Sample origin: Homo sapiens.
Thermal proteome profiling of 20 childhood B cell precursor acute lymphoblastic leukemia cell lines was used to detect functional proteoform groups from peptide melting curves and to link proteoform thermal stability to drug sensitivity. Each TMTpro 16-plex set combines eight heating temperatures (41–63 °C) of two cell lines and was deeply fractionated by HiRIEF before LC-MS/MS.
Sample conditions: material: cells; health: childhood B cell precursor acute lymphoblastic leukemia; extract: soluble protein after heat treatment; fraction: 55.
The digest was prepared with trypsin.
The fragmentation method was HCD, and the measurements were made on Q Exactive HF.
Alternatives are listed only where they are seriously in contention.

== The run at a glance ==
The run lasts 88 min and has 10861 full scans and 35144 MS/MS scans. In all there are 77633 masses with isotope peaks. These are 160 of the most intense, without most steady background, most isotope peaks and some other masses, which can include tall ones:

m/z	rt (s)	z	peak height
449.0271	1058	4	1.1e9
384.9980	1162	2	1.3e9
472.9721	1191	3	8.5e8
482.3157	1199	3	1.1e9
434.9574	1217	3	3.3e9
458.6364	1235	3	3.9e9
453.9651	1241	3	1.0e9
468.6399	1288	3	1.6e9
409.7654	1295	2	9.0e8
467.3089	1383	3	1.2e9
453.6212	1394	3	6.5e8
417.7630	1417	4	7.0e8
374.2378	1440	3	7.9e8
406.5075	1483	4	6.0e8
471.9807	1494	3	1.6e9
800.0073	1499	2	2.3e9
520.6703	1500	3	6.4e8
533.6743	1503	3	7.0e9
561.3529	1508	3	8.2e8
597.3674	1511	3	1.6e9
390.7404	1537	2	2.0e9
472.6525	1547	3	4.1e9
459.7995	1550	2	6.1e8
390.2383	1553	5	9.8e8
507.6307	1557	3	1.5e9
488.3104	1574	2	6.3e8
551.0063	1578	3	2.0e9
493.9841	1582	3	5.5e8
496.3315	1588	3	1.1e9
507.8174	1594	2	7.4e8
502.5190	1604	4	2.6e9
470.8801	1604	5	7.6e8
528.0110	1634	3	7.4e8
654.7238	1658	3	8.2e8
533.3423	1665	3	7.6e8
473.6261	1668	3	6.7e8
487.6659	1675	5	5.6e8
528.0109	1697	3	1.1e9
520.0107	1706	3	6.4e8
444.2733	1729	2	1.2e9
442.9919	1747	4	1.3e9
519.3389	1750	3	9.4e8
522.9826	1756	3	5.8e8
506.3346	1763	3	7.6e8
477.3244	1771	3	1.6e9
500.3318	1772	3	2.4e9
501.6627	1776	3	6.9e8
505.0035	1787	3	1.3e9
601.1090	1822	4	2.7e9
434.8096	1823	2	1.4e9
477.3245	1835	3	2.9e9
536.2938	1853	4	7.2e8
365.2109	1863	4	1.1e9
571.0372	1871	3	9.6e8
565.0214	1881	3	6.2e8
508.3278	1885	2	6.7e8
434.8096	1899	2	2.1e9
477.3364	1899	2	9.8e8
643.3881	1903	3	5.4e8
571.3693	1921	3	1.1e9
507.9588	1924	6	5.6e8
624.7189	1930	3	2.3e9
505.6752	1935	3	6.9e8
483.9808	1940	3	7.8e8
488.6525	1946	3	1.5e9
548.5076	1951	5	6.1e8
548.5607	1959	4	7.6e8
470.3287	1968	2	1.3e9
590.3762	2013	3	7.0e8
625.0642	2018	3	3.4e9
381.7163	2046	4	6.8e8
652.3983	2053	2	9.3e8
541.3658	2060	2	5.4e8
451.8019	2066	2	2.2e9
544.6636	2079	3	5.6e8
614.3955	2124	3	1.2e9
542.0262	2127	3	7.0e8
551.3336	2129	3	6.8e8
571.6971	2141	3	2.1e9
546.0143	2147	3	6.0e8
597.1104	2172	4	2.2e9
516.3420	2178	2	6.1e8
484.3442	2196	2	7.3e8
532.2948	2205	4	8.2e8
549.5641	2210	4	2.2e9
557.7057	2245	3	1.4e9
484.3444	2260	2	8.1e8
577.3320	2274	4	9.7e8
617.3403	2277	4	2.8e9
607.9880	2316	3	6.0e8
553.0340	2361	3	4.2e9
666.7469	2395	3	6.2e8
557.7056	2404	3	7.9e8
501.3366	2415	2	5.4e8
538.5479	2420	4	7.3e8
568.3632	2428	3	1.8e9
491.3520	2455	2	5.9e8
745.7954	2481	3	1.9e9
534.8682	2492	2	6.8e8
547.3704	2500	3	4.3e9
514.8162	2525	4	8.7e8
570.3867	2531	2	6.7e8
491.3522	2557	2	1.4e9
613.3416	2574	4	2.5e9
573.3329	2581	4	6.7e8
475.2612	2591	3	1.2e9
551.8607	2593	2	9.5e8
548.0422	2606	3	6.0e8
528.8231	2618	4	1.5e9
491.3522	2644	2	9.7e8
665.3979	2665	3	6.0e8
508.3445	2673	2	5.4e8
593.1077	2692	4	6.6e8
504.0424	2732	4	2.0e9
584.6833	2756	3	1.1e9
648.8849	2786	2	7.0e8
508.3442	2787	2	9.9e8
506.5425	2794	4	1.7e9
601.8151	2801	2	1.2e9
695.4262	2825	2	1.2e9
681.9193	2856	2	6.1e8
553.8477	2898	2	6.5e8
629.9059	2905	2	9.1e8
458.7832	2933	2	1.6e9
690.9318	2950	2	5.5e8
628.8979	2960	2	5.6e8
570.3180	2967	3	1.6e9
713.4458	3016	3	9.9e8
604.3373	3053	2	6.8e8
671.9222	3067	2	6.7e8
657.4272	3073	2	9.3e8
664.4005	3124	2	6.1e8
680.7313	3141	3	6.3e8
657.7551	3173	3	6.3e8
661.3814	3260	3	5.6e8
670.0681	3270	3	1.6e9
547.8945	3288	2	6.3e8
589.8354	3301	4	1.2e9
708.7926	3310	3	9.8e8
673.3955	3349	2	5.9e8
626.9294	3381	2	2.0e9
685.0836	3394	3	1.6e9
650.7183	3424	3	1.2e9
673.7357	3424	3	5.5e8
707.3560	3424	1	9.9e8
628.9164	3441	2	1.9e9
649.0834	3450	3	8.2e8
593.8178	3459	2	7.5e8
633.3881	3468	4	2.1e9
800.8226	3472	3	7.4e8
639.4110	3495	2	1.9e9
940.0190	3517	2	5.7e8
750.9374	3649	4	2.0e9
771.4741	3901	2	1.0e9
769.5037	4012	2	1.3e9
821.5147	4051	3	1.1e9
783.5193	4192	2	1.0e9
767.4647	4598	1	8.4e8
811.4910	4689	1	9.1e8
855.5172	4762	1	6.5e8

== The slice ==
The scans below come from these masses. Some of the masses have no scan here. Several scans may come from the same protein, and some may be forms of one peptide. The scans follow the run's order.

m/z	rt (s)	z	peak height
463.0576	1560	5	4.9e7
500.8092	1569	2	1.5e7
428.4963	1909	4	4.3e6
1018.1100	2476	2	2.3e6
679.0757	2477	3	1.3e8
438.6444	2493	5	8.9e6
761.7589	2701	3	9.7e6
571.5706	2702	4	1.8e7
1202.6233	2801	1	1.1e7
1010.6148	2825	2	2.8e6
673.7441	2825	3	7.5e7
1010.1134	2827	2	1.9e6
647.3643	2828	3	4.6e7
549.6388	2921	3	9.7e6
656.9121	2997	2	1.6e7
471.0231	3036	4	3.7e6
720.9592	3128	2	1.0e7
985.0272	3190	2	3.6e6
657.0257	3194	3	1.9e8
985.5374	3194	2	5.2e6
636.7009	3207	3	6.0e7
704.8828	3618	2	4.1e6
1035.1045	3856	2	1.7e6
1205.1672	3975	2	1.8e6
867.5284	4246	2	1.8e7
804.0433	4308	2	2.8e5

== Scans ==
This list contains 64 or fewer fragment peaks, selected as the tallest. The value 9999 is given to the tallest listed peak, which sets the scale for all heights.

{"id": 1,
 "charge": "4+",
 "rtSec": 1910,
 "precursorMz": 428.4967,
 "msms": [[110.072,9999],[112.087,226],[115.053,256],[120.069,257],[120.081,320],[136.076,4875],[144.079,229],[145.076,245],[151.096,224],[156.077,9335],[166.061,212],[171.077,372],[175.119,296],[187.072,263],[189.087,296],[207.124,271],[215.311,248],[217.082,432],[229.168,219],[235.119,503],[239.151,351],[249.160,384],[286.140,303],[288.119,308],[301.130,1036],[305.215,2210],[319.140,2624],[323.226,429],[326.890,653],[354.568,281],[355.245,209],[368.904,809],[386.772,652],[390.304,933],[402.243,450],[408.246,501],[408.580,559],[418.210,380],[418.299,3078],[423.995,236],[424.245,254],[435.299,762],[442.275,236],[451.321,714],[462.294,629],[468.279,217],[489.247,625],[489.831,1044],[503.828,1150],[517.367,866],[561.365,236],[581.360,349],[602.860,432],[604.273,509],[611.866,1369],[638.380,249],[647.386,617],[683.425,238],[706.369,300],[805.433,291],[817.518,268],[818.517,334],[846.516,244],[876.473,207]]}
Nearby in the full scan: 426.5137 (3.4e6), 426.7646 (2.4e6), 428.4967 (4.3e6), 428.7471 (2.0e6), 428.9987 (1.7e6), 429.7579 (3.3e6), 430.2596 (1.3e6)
Best candidate: [TMTpro]-LVVRPHTDAVYH
Estimated probability: 99%
From: Apoptotic protease-activating factor 1 (APAF1, O14727)
Explained peaks:
ion	m/z
y1	156.08
y2	319.14
y3	418.21
y4	489.25
y5	604.27
b1	418.30
b2	517.37
b4++	386.77
b5++	435.30
b6++	503.83
b8++	611.87
b8+++	408.25
b9++	647.39
y2-H2O	301.13
b8-H2O++	602.86
b9-H2O++	638.38
a1	390.30
prec-H2O++++	424.00
int DA	187.07
int TD-CO	189.09
int PH-CO	207.12
int TD	217.08
int PH	235.12
int DAV	286.14
int TDA	288.12
int VVR	355.25
imm H	110.07
imm R-NH3	112.09
imm Y	136.08
whole tag	305.22
b8+++ isotope	408.58
prec-H2O++++ isotope	424.25

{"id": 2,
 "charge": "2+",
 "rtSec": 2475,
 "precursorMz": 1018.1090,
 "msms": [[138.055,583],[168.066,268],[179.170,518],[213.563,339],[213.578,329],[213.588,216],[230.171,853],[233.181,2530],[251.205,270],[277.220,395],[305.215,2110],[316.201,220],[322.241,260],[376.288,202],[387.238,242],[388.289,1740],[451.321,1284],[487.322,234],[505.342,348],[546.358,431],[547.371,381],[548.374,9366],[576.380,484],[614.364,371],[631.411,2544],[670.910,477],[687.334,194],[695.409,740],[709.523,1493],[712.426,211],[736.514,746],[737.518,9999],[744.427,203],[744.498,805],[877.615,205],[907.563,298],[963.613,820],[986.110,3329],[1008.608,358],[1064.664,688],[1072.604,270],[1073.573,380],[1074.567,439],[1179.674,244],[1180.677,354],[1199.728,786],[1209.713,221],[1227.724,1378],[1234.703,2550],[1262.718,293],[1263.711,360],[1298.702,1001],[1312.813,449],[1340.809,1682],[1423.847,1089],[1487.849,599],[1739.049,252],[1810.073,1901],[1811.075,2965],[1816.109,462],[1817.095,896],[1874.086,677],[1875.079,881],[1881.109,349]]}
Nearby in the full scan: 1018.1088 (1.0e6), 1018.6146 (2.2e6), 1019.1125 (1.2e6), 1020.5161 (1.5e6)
Best candidate: [TMTpro]-K[TMTpro]PETYLM[Oxidation]PK[TMTpro]
Estimated probability: 99%
From: Neutrophil cytosol factor 1 (NCF1, P14598) (or a close relative)
Explained peaks:
ion	m/z
y1	451.32
y2	548.37
y3	695.41
y6	1072.60
y8	1298.70
b1	737.52
b3	963.61
b4	1064.66
b5	1227.72
b5++	614.36
b6	1340.81
b6++	670.91
b7	1487.85
b7++	744.43
y3-CH4SO	631.41
y4-CH4SO	744.50
y5-CH4SO	907.56
y6-CH4SO	1008.61
y8-CH4SO	1234.70
b5-H2O	1209.71
b7-CH4SO	1423.85
a1	709.52
a5	1199.73
a6	1312.81
prec-CH4SO++	986.11
whole tag	305.22

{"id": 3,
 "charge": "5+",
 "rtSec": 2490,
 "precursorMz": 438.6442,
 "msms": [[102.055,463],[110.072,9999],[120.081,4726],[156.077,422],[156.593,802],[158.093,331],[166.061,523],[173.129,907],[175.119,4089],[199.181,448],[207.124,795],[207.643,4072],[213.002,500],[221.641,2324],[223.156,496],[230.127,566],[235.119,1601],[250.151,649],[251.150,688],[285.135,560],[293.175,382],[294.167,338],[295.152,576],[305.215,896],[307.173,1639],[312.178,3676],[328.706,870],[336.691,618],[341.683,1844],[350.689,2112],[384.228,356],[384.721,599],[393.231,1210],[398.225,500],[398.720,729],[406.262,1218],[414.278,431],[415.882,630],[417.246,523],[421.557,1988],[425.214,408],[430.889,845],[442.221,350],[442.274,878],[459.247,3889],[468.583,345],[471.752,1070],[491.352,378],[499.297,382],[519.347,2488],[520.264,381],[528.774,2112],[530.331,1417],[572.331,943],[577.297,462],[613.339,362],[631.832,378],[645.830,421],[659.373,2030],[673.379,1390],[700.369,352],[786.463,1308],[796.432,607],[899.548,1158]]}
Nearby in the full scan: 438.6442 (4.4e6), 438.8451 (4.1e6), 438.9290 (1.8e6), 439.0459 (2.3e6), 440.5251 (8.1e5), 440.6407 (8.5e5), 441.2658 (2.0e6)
Best candidate: [TMTpro]-HGNSIENPHLLTLFHR
Estimated probability: 99%
From: DNA excision repair protein ERCC-5 (ERCC5, P28715)
Explained peaks:
ion	m/z
y1	175.12
y2	312.18
y2++	156.59
y3	459.25
y3++	230.13
y4	572.33
y5	673.38
y6	786.46
y7	899.55
b1	442.27
b1++	221.64
b2	499.30
b2++	250.15
b3	613.34
b3++	307.17
b4	700.37
b4++	350.69
b6++	471.75
b7++	528.77
b8++	577.30
b9++	645.83
b9+++	430.89
b10+++	468.58
y1-NH3	158.09
y2-H2O	294.17
y2-NH3	295.15
y3-NH3	442.22
b4-H2O++	341.68
b5-NH3	796.43
b5-H2O++	398.23
b5-NH3++	398.72
b7-NH3++	520.26
a1	414.28
int PH-CO	207.12
int HL-CO	223.16
int PH	235.12
int HL	251.15
int FH	285.14
imm E	102.06
imm H	110.07
imm F	120.08
whole tag	305.22

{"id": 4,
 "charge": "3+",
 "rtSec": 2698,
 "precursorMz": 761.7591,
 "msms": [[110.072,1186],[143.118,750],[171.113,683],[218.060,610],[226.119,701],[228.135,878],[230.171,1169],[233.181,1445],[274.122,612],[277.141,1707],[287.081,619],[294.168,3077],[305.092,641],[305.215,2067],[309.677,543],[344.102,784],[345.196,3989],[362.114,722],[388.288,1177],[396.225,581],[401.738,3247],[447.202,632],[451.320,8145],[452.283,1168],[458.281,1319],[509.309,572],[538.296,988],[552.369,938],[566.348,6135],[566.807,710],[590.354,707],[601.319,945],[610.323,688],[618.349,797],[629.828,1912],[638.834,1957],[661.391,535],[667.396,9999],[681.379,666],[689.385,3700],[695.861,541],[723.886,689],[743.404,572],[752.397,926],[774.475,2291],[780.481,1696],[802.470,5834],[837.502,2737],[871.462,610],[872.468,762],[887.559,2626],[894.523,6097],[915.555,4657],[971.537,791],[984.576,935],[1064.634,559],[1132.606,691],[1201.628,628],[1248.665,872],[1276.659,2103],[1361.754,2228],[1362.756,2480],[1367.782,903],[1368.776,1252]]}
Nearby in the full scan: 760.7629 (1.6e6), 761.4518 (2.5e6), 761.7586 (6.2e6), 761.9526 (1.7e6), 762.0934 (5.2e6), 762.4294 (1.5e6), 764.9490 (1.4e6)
Best candidate: HRPQVAIIC[Carbamidomethyl]GSGLGGLTDK[TMTpro]
Estimated probability: 99%
From: Purine nucleoside phosphorylase (PNP, P00491)
Explained peaks:
ion	m/z
y1	451.32
y2	566.35
y3	667.40
y4	780.48
y5	837.50
y6	894.52
y8	1064.63
b2	294.17
b5	618.35
b5++	309.68
b6	689.39
b6++	345.20
b7	802.47
b7++	401.74
b8	915.56
b8++	458.28
b9++	538.30
b10	1132.61
b10++	566.81
b11++	610.32
b12	1276.66
b12++	638.83
b14++	723.89
b15++	752.40
b2-NH3	277.14
b5-NH3	601.32
b11-H2O	1201.63
b12-H2O++	629.83
a5	590.35
a6	661.39
a7	774.48
a8	887.56
a12	1248.67
int VA-CO	143.12
int VA	171.11
int C[Carbamidomethyl]G	218.06
int PQ	226.12
int QV	228.14
int IC[Carbamidomethyl]	274.12
int C[Carbamidomethyl]GS-H2O	287.08
int C[Carbamidomethyl]GS	305.09
int C[Carbamidomethyl]GSG	362.11
int PQVA	396.23
int PQVAI	509.31
imm H	110.07
whole tag	305.22

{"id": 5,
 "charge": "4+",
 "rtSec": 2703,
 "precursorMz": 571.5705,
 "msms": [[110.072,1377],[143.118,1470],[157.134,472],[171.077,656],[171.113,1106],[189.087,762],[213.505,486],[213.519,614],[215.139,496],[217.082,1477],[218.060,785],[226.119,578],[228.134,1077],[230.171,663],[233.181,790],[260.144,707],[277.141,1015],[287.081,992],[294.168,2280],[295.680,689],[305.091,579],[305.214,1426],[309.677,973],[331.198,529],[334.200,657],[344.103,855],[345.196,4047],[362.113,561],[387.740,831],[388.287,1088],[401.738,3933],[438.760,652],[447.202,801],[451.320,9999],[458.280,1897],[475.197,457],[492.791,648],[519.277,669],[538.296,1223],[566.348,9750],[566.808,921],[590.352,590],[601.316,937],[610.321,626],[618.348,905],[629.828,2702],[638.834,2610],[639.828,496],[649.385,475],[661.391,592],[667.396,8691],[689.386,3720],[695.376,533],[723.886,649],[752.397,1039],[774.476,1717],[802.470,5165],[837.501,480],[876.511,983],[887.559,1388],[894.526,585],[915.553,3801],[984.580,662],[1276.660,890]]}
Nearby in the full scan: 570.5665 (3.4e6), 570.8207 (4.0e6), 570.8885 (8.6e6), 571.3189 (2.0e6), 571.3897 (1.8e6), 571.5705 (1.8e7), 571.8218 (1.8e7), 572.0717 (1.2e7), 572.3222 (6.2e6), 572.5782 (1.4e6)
The same neutral mass as scan 4, at another charge and at about the same time. Recurring here: scan 4's b12++, b14++, b15++, y1, y2, y3, y5 and y6.
Best candidate: HRPQVAIIC[Carbamidomethyl]GSGLGGLTDK[TMTpro]
Estimated probability: 99%
From: Purine nucleoside phosphorylase (PNP, P00491)
Explained peaks:
ion	m/z
y1	451.32
y2	566.35
y3	667.40
y3++	334.20
y5	837.50
y6	894.53
b2	294.17
b4	519.28
b4++	260.14
b5	618.35
b5++	309.68
b6	689.39
b6++	345.20
b7	802.47
b7++	401.74
b8	915.55
b8++	458.28
b9++	538.30
b10++	566.81
b11++	610.32
b12	1276.66
b12++	638.83
b13++	695.38
b14++	723.89
b15++	752.40
y3-H2O	649.39
y6-H2O	876.51
y6-H2O++	438.76
b2-NH3	277.14
b5-NH3	601.32
b12-H2O++	629.83
a5	590.35
a6	661.39
a7	774.48
a8	887.56
int VA-CO	143.12
int VA	171.11
int TD-CO	189.09
int LT	215.14
int TD	217.08
int C[Carbamidomethyl]G	218.06
int PQ	226.12
int QV	228.13
int C[Carbamidomethyl]GS-H2O	287.08
int C[Carbamidomethyl]GS	305.09
int C[Carbamidomethyl]GSG	362.11
imm H	110.07
whole tag	305.21

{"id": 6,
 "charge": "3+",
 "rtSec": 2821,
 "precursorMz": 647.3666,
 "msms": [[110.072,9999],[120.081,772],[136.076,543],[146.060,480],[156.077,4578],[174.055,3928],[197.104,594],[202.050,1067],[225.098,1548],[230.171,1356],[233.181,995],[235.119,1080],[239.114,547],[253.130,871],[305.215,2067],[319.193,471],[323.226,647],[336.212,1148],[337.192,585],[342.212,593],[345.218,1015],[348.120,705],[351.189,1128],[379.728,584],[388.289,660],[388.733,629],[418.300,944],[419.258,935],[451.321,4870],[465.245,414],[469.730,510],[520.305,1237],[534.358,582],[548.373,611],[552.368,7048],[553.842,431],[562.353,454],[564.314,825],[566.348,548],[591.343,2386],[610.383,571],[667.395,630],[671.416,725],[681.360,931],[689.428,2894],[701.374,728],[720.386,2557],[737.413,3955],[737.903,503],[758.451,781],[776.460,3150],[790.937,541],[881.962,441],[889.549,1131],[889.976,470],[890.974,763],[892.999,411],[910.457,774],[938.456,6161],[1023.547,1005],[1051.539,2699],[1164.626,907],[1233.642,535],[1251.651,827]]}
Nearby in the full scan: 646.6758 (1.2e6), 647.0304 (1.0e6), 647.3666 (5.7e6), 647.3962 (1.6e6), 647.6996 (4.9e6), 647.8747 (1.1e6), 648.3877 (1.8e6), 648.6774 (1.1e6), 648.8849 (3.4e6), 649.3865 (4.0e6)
Best candidate: [TMTpro]-NTAEW[Dioxidation]LLSHTK[TMTpro]
Estimated probability: 90%
From: Purine nucleoside phosphorylase (PNP, P00491)
Explained peaks:
ion	m/z
y1	451.32
y2	552.37
y3	689.43
y3++	345.22
y4	776.46
y4++	388.73
y5	889.55
b1	419.26
b2	520.31
b3	591.34
b4	720.39
b5	938.46
b6	1051.54
b7	1164.63
b8	1251.65
y2-H2O	534.36
y3-H2O	671.42
y3-H2O++	336.21
y4-H2O	758.45
y4-H2O++	379.73
b8-H2O	1233.64
a5	910.46
a6	1023.55
int SH-CO	197.10
int SH	225.10
int HT	239.11
int EW[Dioxidation]	348.12
imm H	110.07
whole tag	305.22

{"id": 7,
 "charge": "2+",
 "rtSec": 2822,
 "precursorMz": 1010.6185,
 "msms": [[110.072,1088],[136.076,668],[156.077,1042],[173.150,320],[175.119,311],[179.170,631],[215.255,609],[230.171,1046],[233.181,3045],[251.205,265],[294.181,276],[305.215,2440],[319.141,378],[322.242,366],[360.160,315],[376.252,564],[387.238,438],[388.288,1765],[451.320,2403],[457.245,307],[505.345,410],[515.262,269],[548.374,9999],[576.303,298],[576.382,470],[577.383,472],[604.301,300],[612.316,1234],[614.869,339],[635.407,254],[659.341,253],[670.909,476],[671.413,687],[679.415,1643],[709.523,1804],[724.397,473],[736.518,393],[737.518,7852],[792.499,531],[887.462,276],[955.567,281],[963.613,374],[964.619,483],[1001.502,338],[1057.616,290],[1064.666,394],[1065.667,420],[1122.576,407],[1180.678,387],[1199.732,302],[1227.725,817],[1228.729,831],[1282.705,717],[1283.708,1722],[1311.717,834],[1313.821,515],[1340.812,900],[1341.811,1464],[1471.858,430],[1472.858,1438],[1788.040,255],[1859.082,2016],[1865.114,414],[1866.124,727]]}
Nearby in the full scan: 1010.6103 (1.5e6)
Best candidate: [TMTpro]-K[TMTpro]PETYLMPK[TMTpro] with an M+1 precursor
Estimated probability: 99%
From: Neutrophil cytosol factor 1 (NCF1, P14598) (or a close relative)
Explained peaks:
ion	m/z
y1	451.32
y2	548.37
y3	679.42
y4	792.50
y5	955.57
y8	1282.71
b1	737.52
b3	963.61
b4	1064.67
b5	1227.73
b6	1340.81
b6++	670.91
b7	1471.86
a1	709.52
a5	1199.73
int PETYL	604.30
imm Y	136.08
whole tag	305.22
b6++ isotope	671.41
b3 isotope	964.62
b4 isotope	1065.67
b5 isotope	1228.73
y8 isotope	1283.71
b6 isotope	1341.81
b7 isotope	1472.86

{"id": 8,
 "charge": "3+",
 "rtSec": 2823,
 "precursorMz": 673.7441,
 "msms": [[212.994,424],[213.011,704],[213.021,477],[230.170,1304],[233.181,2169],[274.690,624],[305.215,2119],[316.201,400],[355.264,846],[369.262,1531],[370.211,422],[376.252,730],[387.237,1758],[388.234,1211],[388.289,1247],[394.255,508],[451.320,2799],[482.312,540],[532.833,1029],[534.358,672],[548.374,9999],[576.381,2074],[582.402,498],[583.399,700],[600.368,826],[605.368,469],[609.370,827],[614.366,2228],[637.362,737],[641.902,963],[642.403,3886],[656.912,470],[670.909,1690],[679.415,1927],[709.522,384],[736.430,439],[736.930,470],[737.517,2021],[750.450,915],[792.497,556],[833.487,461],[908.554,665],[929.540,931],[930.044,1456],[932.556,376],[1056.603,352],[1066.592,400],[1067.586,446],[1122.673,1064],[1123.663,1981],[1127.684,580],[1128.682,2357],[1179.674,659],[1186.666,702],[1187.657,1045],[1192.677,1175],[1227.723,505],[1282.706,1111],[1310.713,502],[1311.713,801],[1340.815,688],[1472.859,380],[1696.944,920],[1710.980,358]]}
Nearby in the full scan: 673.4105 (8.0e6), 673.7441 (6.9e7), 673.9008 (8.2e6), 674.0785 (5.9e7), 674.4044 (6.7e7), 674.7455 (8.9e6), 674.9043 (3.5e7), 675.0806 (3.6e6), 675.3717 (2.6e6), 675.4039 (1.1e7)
Relative to scan 2, this peptide measures about 15.99 Da lighter. The peaks in common include that scan's b1, b5, b5++, b6, b6++, y1 and y2. Moved by the same mass, divided by the ion's charge: that scan's b7++ to 736.43, y3 to 679.42, y6 to 1056.60, y8 to 1282.71.
Best candidate: [TMTpro]-K[TMTpro]PETYLMPK[TMTpro]
Estimated probability: 99%
From: Neutrophil cytosol factor 1 (NCF1, P14598) (or a close relative)
Explained peaks:
ion	m/z
y1	451.32
y2	548.37
y2++	274.69
y3	679.42
y4	792.50
y6	1056.60
y8	1282.71
b1	737.52
b1++	369.26
b3++	482.31
b4++	532.83
b5	1227.72
b5++	614.37
b6	1340.82
b6++	670.91
b7++	736.43
a1	709.52
whole tag	305.22
b7++ isotope	736.93

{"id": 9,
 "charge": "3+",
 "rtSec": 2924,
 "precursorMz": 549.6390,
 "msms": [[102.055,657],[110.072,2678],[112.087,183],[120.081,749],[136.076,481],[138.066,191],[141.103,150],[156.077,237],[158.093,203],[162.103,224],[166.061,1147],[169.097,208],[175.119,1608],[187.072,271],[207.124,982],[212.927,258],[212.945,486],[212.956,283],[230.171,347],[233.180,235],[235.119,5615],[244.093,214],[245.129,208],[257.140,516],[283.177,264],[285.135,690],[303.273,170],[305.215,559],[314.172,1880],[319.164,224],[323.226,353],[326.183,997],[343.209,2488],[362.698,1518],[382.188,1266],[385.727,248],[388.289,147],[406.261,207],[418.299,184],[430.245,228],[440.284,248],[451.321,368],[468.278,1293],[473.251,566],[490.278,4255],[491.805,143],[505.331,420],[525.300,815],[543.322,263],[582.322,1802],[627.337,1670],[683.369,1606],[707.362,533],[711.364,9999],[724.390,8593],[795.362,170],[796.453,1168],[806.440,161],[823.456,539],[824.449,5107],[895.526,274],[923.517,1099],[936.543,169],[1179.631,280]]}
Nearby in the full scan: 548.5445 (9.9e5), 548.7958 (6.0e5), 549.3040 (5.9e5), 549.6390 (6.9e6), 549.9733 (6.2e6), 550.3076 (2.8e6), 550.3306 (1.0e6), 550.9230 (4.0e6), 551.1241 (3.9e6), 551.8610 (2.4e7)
Best candidate: [TMTpro]-YGGELVPHFPAR
Estimated probability: 99%
From: Filamin-B (FLNB, O75369)
Explained peaks:
ion	m/z
y1	175.12
y3	343.21
y4	490.28
y5	627.34
y5++	314.17
y6	724.39
y6++	362.70
y7	823.46
y8	936.54
y11	1179.63
b1	468.28
b2	525.30
b3	582.32
b4	711.36
b5	824.45
b6	923.52
y1-NH3	158.09
y3-NH3	326.18
y4-NH3	473.25
y6-NH3	707.36
b5-H2O	806.44
a1	440.28
a4	683.37
a5	796.45
a6	895.53
int PA-CO	141.10
int PA	169.10
int GE	187.07
int PH-CO	207.12
int PH	235.12
int GGE	244.09
int FP	245.13
int HF-CO	257.14
int HF	285.14
int PHF	382.19
imm E	102.06
imm H	110.07
imm R-NH3	112.09
imm F	120.08
imm Y	136.08
whole tag	305.22

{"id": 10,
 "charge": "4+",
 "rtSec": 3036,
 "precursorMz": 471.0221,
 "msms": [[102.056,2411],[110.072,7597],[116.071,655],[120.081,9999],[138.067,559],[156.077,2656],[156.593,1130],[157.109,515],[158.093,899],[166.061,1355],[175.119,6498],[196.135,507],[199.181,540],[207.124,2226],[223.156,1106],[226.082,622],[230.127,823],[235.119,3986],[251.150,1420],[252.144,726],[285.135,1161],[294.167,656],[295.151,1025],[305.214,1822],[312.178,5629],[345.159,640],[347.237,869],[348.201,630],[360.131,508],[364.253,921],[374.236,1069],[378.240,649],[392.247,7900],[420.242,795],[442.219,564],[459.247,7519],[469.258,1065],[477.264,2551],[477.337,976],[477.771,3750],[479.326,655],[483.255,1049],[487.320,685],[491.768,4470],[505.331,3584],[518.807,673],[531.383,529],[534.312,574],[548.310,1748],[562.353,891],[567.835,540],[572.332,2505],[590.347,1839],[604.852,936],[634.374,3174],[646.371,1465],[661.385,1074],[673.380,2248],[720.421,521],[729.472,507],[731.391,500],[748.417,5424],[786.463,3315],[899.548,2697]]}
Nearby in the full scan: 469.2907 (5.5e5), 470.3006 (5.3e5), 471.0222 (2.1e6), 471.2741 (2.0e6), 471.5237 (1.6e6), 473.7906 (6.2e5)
Relative to scan 3, this peptide measures about 308.13 Da lighter. Recurring here: that scan's y2, y2++, y3, y3++, y4, y5, y6 and y7. Moved by the same mass, divided by the ion's charge: scan 3's b4 to 392.25 (b1 here), b9++ to 491.77 (b6++ here).
Best candidate: [TMTpro]-SIENPHLLTLFHR
Estimated probability: 99%
From: DNA excision repair protein ERCC-5 (ERCC5, P28715)
Explained peaks:
ion	m/z
y1	175.12
y2	312.18
y2++	156.59
y3	459.25
y3++	230.13
y4	572.33
y5	673.38
y6	786.46
y7	899.55
y8++	518.81
b1	392.25
b2	505.33
b3	634.37
b4	748.42
b6++	491.77
b7++	548.31
b8++	604.85
y1-H2O	157.11
y1-NH3	158.09
y2-H2O	294.17
y2-NH3	295.15
y3-NH3	442.22
b2-H2O	487.32
b4-NH3	731.39
b6-NH3++	483.26
b9-H2O++	646.37
a1	364.25
a2	477.34
a4	720.42
int PH-CO	207.12
int HL-CO	223.16
int PH	235.12
int HL	251.15
int FH	285.14
int PHL	348.20
imm E	102.06
imm H	110.07
imm F	120.08
whole tag	305.21

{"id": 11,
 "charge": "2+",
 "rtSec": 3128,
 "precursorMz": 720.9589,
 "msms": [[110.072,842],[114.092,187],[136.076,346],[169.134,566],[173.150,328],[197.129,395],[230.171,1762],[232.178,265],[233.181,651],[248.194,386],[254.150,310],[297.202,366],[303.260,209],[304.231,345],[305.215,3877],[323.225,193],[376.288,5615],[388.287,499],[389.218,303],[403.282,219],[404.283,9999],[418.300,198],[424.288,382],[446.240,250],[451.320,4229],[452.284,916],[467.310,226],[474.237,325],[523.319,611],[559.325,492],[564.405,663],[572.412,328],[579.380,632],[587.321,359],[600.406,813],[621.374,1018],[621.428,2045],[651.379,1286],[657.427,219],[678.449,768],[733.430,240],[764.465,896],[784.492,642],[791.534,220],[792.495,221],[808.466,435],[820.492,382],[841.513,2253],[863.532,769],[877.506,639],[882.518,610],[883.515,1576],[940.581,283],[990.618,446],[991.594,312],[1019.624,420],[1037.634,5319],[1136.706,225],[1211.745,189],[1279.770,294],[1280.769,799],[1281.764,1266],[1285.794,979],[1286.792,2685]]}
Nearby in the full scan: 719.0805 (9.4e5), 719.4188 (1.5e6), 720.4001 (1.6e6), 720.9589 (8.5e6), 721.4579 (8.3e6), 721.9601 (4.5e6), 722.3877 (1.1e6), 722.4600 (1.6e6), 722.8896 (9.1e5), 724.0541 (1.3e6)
Best candidate: [TMTpro]-VPVGYGIK[TMTpro]
Estimated probability: 99%
From: Elongation factor 1-beta (EEF1B2, P24534)
Explained peaks:
ion	m/z
y1	451.32
y2	564.41
y3	621.43
y4	784.49
y5	841.51
y6	940.58
y7	1037.63
b1	404.28
b3	600.41
b4	657.43
b5	820.49
b6	877.51
a1	376.29
a3	572.41
a5	792.50
int PV-CO	169.13
int PV	197.13
int PVG	254.15
int PVGYG	474.24
int PVGYGI	587.32
imm Y	136.08
whole tag	305.22

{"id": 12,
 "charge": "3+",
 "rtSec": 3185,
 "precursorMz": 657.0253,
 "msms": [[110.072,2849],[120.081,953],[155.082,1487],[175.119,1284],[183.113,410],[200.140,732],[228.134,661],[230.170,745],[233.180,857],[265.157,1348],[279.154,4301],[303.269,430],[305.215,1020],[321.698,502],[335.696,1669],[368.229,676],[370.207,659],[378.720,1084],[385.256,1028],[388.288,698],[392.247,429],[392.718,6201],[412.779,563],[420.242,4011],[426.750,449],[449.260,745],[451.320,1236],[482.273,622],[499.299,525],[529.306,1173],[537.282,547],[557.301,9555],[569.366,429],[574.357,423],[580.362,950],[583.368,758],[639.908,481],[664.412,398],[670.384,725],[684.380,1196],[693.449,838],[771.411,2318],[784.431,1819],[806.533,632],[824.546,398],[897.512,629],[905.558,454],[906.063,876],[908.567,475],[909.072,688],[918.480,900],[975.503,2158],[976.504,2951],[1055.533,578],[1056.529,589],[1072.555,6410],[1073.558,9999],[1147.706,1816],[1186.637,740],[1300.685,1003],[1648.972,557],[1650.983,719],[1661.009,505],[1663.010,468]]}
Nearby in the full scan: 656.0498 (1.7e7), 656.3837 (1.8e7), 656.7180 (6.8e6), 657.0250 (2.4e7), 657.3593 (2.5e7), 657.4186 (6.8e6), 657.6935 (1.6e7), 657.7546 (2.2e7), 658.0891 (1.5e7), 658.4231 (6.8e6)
Best candidate: [TMTpro]-DHINLPGFSGQNPLR
Estimated probability: 99%
From: Purine nucleoside phosphorylase (PNP, P00491)
Explained peaks:
ion	m/z
y1	175.12
y3	385.26
y4	499.30
y6	684.38
y7	771.41
y8	918.48
y9	975.50
y10	1072.56
b1	420.24
b2	557.30
b2++	279.15
b3	670.38
b3++	335.70
b4	784.43
b4++	392.72
b5	897.51
b5++	449.26
y3-NH3	368.23
y4-NH3	482.27
y10-NH3	1055.53
a1	392.25
a2	529.31
int PG	155.08
int IN-CO	200.14
int IN	228.13
imm H	110.07
imm F	120.08
whole tag	305.22
y10-NH3 isotope	1056.53

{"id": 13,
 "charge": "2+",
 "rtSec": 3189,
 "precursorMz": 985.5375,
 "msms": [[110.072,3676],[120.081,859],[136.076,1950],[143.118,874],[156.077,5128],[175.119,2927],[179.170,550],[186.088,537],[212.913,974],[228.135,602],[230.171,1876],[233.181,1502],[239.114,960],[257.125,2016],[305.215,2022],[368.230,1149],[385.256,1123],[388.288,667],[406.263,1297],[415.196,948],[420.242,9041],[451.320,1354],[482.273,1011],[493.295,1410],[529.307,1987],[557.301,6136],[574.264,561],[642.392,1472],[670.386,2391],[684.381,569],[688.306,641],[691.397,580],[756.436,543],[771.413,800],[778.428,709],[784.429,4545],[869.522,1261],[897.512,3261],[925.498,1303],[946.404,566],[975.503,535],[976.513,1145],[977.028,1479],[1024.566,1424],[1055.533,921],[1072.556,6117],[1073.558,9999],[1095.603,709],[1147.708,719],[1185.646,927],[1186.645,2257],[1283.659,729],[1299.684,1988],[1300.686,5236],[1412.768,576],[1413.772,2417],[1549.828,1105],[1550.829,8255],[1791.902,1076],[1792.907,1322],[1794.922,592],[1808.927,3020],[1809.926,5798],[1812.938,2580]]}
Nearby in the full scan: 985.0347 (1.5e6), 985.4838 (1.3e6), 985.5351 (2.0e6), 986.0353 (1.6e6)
Best candidate: [TMTpro]-DHINLPGFSGQNPLR with an M+1 precursor
Estimated probability: 99%
From: Purine nucleoside phosphorylase (PNP, P00491)
Explained peaks:
ion	m/z
y1	175.12
y3	385.26
y6	684.38
y7	771.41
y9	975.50
y10	1072.56
y11	1185.65
y12	1299.68
y13	1412.77
y14	1549.83
b1	420.24
b2	557.30
b3	670.39
b4	784.43
b5	897.51
y3-NH3	368.23
y4-NH3	482.27
y10-NH3	1055.53
a2	529.31
a3	642.39
a4	756.44
a5	869.52
prec-NH3++	976.51
int GQ	186.09
int IN	228.14
int PGFSGQ	574.26
imm H	110.07
imm F	120.08
whole tag	305.22
y10 isotope	1073.56
y11 isotope	1186.65
y12 isotope	1300.69
y13 isotope	1413.77
y14 isotope	1550.83

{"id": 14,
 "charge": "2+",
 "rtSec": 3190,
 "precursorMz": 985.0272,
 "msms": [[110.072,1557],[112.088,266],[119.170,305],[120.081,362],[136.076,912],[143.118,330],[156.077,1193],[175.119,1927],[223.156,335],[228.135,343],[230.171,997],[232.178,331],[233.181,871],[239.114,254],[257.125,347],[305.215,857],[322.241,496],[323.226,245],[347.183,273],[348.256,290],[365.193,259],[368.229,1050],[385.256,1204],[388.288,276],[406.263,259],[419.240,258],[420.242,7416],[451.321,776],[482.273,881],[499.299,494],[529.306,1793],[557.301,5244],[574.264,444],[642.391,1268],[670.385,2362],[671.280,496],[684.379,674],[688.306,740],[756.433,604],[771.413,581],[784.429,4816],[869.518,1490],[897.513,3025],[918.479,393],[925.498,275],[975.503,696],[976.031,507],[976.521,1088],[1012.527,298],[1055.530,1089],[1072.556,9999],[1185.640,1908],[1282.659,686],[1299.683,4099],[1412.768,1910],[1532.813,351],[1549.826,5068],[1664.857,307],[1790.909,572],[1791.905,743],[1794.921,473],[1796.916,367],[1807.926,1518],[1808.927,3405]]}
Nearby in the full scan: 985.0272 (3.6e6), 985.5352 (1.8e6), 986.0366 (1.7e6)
The same neutral mass as scan 12, in a different charge state and at about the same time. The peaks in common include that scan's y1, y3, y4, y6, y7, y8, y9 and y10.
Best candidate: [TMTpro]-DHINLPGFSGQNPLR
Estimated probability: 90%
From: Purine nucleoside phosphorylase (PNP, P00491)
Explained peaks:
ion	m/z
y1	175.12
y3	385.26
y4	499.30
y6	684.38
y7	771.41
y8	918.48
y9	975.50
y10	1072.56
y11	1185.64
y12	1299.68
y13	1412.77
y14	1549.83
b1	420.24
b2	557.30
b3	670.39
b4	784.43
b5	897.51
y3-NH3	368.23
y4-NH3	482.27
y10-NH3	1055.53
y12-NH3	1282.66
a2	529.31
a3	642.39
a4	756.43
a5	869.52
prec-H2O++	976.03
prec-NH3++	976.52
int IN	228.14
int HIN	365.19
int PGFSGQ	574.26
imm H	110.07
imm R-NH3	112.09
imm F	120.08
whole tag	305.22

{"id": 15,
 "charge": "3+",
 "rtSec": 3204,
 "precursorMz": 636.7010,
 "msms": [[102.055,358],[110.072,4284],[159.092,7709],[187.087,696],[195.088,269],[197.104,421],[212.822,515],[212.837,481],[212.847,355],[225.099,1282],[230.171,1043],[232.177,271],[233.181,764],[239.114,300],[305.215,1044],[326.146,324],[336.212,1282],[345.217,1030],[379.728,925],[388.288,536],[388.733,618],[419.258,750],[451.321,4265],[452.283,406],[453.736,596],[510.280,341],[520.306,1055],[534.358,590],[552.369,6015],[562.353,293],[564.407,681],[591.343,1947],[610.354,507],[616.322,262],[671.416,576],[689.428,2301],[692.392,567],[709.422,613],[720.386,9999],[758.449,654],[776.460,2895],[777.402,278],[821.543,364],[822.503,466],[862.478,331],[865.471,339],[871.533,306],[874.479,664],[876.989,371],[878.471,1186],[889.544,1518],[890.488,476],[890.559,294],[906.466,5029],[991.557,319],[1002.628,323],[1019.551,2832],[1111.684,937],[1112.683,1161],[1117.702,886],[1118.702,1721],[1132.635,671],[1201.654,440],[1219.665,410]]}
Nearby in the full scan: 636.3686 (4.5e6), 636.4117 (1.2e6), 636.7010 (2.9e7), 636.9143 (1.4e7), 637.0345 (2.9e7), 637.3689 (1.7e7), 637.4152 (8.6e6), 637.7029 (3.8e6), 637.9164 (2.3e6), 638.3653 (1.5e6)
Compared with scan 6, this peptide measures about 32.00 Da lighter. The peaks in common include that scan's b4, y1, y2, y3, y3++, y4, y4++ and y5. Shifted by that mass: that scan's b5 to 906.47, b6 to 1019.55, b7 to 1132.64, b8 to 1219.67.
Best candidate: [TMTpro]-NTAEWLLSHTK[TMTpro]
Estimated probability: 99%
From: Purine nucleoside phosphorylase (PNP, P00491)
Explained peaks:
ion	m/z
y1	451.32
y2	552.37
y3	689.43
y3++	345.22
y4	776.46
y4++	388.73
y5	889.54
y6	1002.63
b1	419.26
b2	520.31
b3	591.34
b4	720.39
b5	906.47
b6	1019.55
b7	1132.64
b8	1219.67
y2-H2O	534.36
y3-H2O	671.42
y3-H2O++	336.21
y4-H2O	758.45
y4-H2O++	379.73
y5-H2O	871.53
b8-H2O	1201.65
a4	692.39
a5	878.47
a6	991.56
int SH-CO	197.10
int SH	225.10
int HT	239.11
int SHT	326.15
imm E	102.06
imm H	110.07
imm W	159.09
whole tag	305.22

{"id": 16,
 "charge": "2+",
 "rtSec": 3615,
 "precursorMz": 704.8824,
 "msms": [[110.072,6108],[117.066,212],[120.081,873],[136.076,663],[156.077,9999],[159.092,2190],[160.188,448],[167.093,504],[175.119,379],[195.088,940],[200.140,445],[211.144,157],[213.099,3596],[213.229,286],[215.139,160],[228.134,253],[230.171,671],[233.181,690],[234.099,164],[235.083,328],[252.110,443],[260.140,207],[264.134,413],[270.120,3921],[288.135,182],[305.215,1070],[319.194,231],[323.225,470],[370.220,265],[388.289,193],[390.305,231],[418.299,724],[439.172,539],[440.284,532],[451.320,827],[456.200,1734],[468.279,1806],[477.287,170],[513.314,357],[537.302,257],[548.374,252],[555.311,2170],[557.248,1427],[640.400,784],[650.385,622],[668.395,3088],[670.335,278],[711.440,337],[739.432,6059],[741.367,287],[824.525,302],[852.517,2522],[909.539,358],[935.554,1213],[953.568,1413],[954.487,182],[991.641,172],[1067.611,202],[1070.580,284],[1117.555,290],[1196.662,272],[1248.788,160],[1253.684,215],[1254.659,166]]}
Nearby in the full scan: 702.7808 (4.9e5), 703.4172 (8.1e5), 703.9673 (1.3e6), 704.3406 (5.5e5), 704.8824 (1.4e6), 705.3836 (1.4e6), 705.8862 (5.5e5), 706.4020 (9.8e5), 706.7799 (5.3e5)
Best candidate: [TMTpro]-YSIAITWGGH
Estimated probability: 99%
From: Filamin-B (FLNB, O75369)
Explained peaks:
ion	m/z
y1	156.08
y2	213.10
y3	270.12
y4	456.20
y5	557.25
y6	670.34
y7	741.37
b1	468.28
b2	555.31
b3	668.40
b4	739.43
b5	852.52
b6	953.57
b8	1196.66
b9	1253.68
y2-H2O	195.09
y3-H2O	252.11
b2-H2O	537.30
b3-H2O	650.39
b6-H2O	935.55
a1	440.28
a3	640.40
a4	711.44
a5	824.53
int IT	215.14
int TW-CO	260.14
int TW	288.14
imm H	110.07
imm Y	136.08
imm W	159.09
whole tag	305.22

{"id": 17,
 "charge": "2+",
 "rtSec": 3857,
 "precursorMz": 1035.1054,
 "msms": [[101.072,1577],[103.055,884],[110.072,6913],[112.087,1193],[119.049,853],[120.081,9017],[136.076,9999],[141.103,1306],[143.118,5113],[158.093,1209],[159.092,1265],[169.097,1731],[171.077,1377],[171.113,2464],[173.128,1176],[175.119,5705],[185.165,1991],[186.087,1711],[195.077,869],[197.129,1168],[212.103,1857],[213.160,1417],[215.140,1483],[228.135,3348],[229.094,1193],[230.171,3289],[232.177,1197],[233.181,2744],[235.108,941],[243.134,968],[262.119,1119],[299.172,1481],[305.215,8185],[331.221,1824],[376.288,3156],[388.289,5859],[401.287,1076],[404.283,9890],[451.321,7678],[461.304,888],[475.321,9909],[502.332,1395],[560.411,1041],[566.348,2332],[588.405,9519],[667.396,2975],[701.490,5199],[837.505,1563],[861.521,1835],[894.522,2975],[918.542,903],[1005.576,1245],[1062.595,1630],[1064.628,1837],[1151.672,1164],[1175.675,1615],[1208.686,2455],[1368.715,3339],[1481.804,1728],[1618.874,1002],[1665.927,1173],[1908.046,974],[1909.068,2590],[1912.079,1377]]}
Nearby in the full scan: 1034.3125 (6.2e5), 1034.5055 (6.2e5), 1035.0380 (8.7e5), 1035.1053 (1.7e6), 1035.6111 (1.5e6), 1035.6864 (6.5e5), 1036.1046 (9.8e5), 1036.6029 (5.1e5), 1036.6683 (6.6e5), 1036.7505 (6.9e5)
Relative to scan 5, the neutral mass is about 214.06 Da lighter. Shared peaks include that scan's y1, y2, y3, y5 and y6. Shifted by that mass: that scan's b5 to 404.28 (b1 here), b6 to 475.32 (b2 here), b7 to 588.41 (b3 here), b8 to 701.49 (b4 here), b12 to 1062.60 (b8 here).
Best candidate: [TMTpro]-VAIIC[Carbamidomethyl]GSGLGGLTDK[TMTpro]
Estimated probability: 99%
From: Purine nucleoside phosphorylase (PNP, P00491)
Explained peaks:
ion	m/z
y1	451.32
y2	566.35
y3	667.40
y5	837.51
y6	894.52
y8	1064.63
y9	1151.67
y10	1208.69
y11	1368.72
y12	1481.80
y14	1665.93
b1	404.28
b2	475.32
b3	588.41
b4	701.49
b5	861.52
b6	918.54
b7	1005.58
b8	1062.60
b9	1175.68
b14	1618.87
a1	376.29
a3	560.41
int GL-CO	143.12
int GL	171.11
int LT-H2O	197.13
int LT	215.14
int GLG	228.14
whole tag	305.22

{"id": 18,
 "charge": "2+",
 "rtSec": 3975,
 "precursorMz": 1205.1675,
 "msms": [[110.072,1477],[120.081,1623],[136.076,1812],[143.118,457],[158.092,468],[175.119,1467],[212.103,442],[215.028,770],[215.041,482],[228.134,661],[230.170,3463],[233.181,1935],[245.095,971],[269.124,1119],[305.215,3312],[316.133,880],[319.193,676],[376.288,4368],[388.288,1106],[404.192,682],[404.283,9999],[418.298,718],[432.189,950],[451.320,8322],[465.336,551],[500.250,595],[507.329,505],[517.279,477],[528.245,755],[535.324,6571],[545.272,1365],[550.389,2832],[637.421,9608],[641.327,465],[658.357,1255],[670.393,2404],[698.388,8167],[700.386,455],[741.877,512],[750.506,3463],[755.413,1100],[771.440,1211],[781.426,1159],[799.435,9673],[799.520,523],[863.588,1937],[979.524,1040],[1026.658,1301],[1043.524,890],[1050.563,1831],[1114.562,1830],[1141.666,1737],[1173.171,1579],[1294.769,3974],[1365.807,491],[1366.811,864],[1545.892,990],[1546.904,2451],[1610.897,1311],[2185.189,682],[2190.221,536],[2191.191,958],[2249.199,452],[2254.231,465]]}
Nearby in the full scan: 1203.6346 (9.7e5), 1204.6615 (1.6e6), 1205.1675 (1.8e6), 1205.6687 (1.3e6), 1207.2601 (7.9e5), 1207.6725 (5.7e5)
Best candidate: [TMTpro]-VMYTPM[Oxidation]APGNYLISVK[TMTpro] with an M+1 precursor
Estimated probability: 99%
From: Filamin-B (FLNB, O75369)
Explained peaks:
ion	m/z
y1	451.32
y2	550.39
y3	637.42
y4	750.51
y5	863.59
y6	1026.66
y9	1294.77
y10	1365.81
b1	404.28
b2	535.32
b3	698.39
b4	799.44
b6	1043.52
b7	1114.56
y12-CH4SO	1545.89
b4-H2O	781.43
b6-CH4SO	979.52
b7-CH4SO	1050.56
a1	376.29
a2	507.33
a3	670.39
a4	771.44
int PM[Oxidation]	245.10
int PGN	269.12
int PM[Oxidation]A	316.13
int PGNY	432.19
int PGNYL	545.27
int PGNYLI	658.36
imm Y	136.08
whole tag	305.22
y10 isotope	1366.81
y12-CH4SO isotope	1546.90

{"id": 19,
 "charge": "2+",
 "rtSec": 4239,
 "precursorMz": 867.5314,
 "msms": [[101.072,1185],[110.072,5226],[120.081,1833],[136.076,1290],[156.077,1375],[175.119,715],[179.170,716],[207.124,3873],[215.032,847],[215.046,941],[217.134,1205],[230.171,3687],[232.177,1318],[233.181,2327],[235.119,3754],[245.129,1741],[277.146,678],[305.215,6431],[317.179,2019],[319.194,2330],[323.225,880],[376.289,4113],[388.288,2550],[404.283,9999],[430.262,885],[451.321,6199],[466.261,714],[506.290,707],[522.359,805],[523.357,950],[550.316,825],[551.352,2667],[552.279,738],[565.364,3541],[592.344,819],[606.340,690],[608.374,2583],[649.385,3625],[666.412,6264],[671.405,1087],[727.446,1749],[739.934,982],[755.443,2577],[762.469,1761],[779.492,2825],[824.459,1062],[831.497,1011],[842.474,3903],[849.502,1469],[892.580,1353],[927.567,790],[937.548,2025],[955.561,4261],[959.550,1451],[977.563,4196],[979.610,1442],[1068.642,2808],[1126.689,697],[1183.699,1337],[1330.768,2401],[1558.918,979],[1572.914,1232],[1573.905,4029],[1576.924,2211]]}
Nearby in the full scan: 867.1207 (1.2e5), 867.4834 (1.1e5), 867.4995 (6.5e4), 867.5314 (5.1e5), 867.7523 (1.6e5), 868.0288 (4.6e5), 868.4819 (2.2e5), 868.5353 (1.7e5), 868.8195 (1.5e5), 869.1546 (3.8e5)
Best candidate: [TMTpro]-VFGFSLITNK[TMTpro]
Estimated probability: 99%
From: Purine nucleoside phosphorylase (PNP, P00491)
Explained peaks:
ion	m/z
y1	451.32
y2	565.36
y3	666.41
y4	779.49
y5	892.58
y6	979.61
y7	1126.69
y8	1183.70
y9	1330.77
b1	404.28
b2	551.35
b3	608.37
b4	755.44
b5	842.47
b6	955.56
b7	1068.64
y3-NH3	649.39
y4-NH3	762.47
b5-H2O	824.46
b6-H2O	937.55
a1	376.29
a2	523.36
a4	727.45
a6	927.57
imm F	120.08
whole tag	305.22

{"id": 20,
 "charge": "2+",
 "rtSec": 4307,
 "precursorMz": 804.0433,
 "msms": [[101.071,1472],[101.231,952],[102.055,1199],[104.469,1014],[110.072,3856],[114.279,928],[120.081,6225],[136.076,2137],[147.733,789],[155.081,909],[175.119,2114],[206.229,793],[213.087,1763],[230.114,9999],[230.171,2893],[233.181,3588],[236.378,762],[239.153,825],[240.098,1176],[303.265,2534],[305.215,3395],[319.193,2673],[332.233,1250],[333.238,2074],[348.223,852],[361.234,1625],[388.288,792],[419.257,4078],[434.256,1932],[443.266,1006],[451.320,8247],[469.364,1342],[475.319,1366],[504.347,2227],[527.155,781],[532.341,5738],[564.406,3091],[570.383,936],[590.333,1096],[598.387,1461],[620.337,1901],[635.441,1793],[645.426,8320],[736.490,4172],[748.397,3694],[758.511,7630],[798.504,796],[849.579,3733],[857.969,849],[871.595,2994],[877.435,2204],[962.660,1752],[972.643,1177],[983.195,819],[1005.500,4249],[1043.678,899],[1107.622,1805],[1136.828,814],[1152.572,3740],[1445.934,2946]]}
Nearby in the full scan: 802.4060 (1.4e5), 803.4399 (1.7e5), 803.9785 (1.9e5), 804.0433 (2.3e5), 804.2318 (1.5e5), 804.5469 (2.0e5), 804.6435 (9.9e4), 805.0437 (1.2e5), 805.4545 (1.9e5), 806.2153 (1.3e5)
Best candidate: [TMTpro]-NLLILTAIK[TMTpro]
Estimated probability: 99%
From: Clathrin heavy chain 1 (CLTC, Q00610) (or a close relative)
Explained peaks:
ion	m/z
y1	451.32
y2	564.41
y3	635.44
y4	736.49
y5	849.58
y6	962.66
b1	419.26
b2	532.34
b3	645.43
b4	758.51
b5	871.60
b6	972.64
b7	1043.68
a2	504.35
whole tag	305.22

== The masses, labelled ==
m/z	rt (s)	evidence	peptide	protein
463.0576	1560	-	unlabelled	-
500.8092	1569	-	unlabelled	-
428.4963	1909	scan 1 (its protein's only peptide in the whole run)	[TMTpro]-LVVRPHTDAVYH	APAF1 (rests on one peptide)
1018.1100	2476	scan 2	[TMTpro]-K[TMTpro]PETYLM[Oxidation]PK[TMTpro]	NCF1 (or a close relative)
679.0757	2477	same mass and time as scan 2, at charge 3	[TMTpro]-K[TMTpro]PETYLM[Oxidation]PK[TMTpro]	NCF1 (or a close relative)
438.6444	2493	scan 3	[TMTpro]-HGNSIENPHLLTLFHR	ERCC5
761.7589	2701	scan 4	HRPQVAIIC[Carbamidomethyl]GSGLGGLTDK[TMTpro]	PNP
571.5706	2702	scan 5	HRPQVAIIC[Carbamidomethyl]GSGLGGLTDK[TMTpro]	PNP
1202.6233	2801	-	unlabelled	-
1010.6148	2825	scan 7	[TMTpro]-K[TMTpro]PETYLMPK[TMTpro] with an M+1 precursor	NCF1 (or a close relative)
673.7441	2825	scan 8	[TMTpro]-K[TMTpro]PETYLMPK[TMTpro]	NCF1 (or a close relative)
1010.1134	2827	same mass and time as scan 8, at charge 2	[TMTpro]-K[TMTpro]PETYLMPK[TMTpro]	NCF1 (or a close relative)
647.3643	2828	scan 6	[TMTpro]-NTAEW[Dioxidation]LLSHTK[TMTpro]	PNP
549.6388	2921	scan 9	[TMTpro]-YGGELVPHFPAR	FLNB
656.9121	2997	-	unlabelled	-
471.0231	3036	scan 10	[TMTpro]-SIENPHLLTLFHR	ERCC5
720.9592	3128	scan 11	[TMTpro]-VPVGYGIK[TMTpro]	EEF1B2
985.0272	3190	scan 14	[TMTpro]-DHINLPGFSGQNPLR	PNP
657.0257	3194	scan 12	[TMTpro]-DHINLPGFSGQNPLR	PNP
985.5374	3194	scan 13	[TMTpro]-DHINLPGFSGQNPLR with an M+1 precursor	PNP
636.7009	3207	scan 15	[TMTpro]-NTAEWLLSHTK[TMTpro]	PNP
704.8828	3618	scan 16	[TMTpro]-YSIAITWGGH	FLNB
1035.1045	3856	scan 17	[TMTpro]-VAIIC[Carbamidomethyl]GSGLGGLTDK[TMTpro]	PNP
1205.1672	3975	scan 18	[TMTpro]-VMYTPM[Oxidation]APGNYLISVK[TMTpro] with an M+1 precursor	FLNB
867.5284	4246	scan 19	[TMTpro]-VFGFSLITNK[TMTpro]	PNP
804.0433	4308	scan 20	[TMTpro]-NLLILTAIK[TMTpro]	CLTC (or a close relative)

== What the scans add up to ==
- Scans 3 and 10: 2 peptides of DNA excision repair protein ERCC-5 (ERCC5, P28715). These scans cover residues 46-61 of its 1186 residues.
- Scans 4, 5, 6, 12, 13, 14, 15, 17 and 19: 5 peptides of Purine nucleoside phosphorylase (PNP, P00491). These scans cover residues 12-41, 134-148 and 235-244 of its 289 residues.
- Scans 9, 16 and 18: 3 peptides of Filamin-B (FLNB, O75369). These scans cover residues 523-532, 1208-1219 and 2440-2455 of its 2602 residues.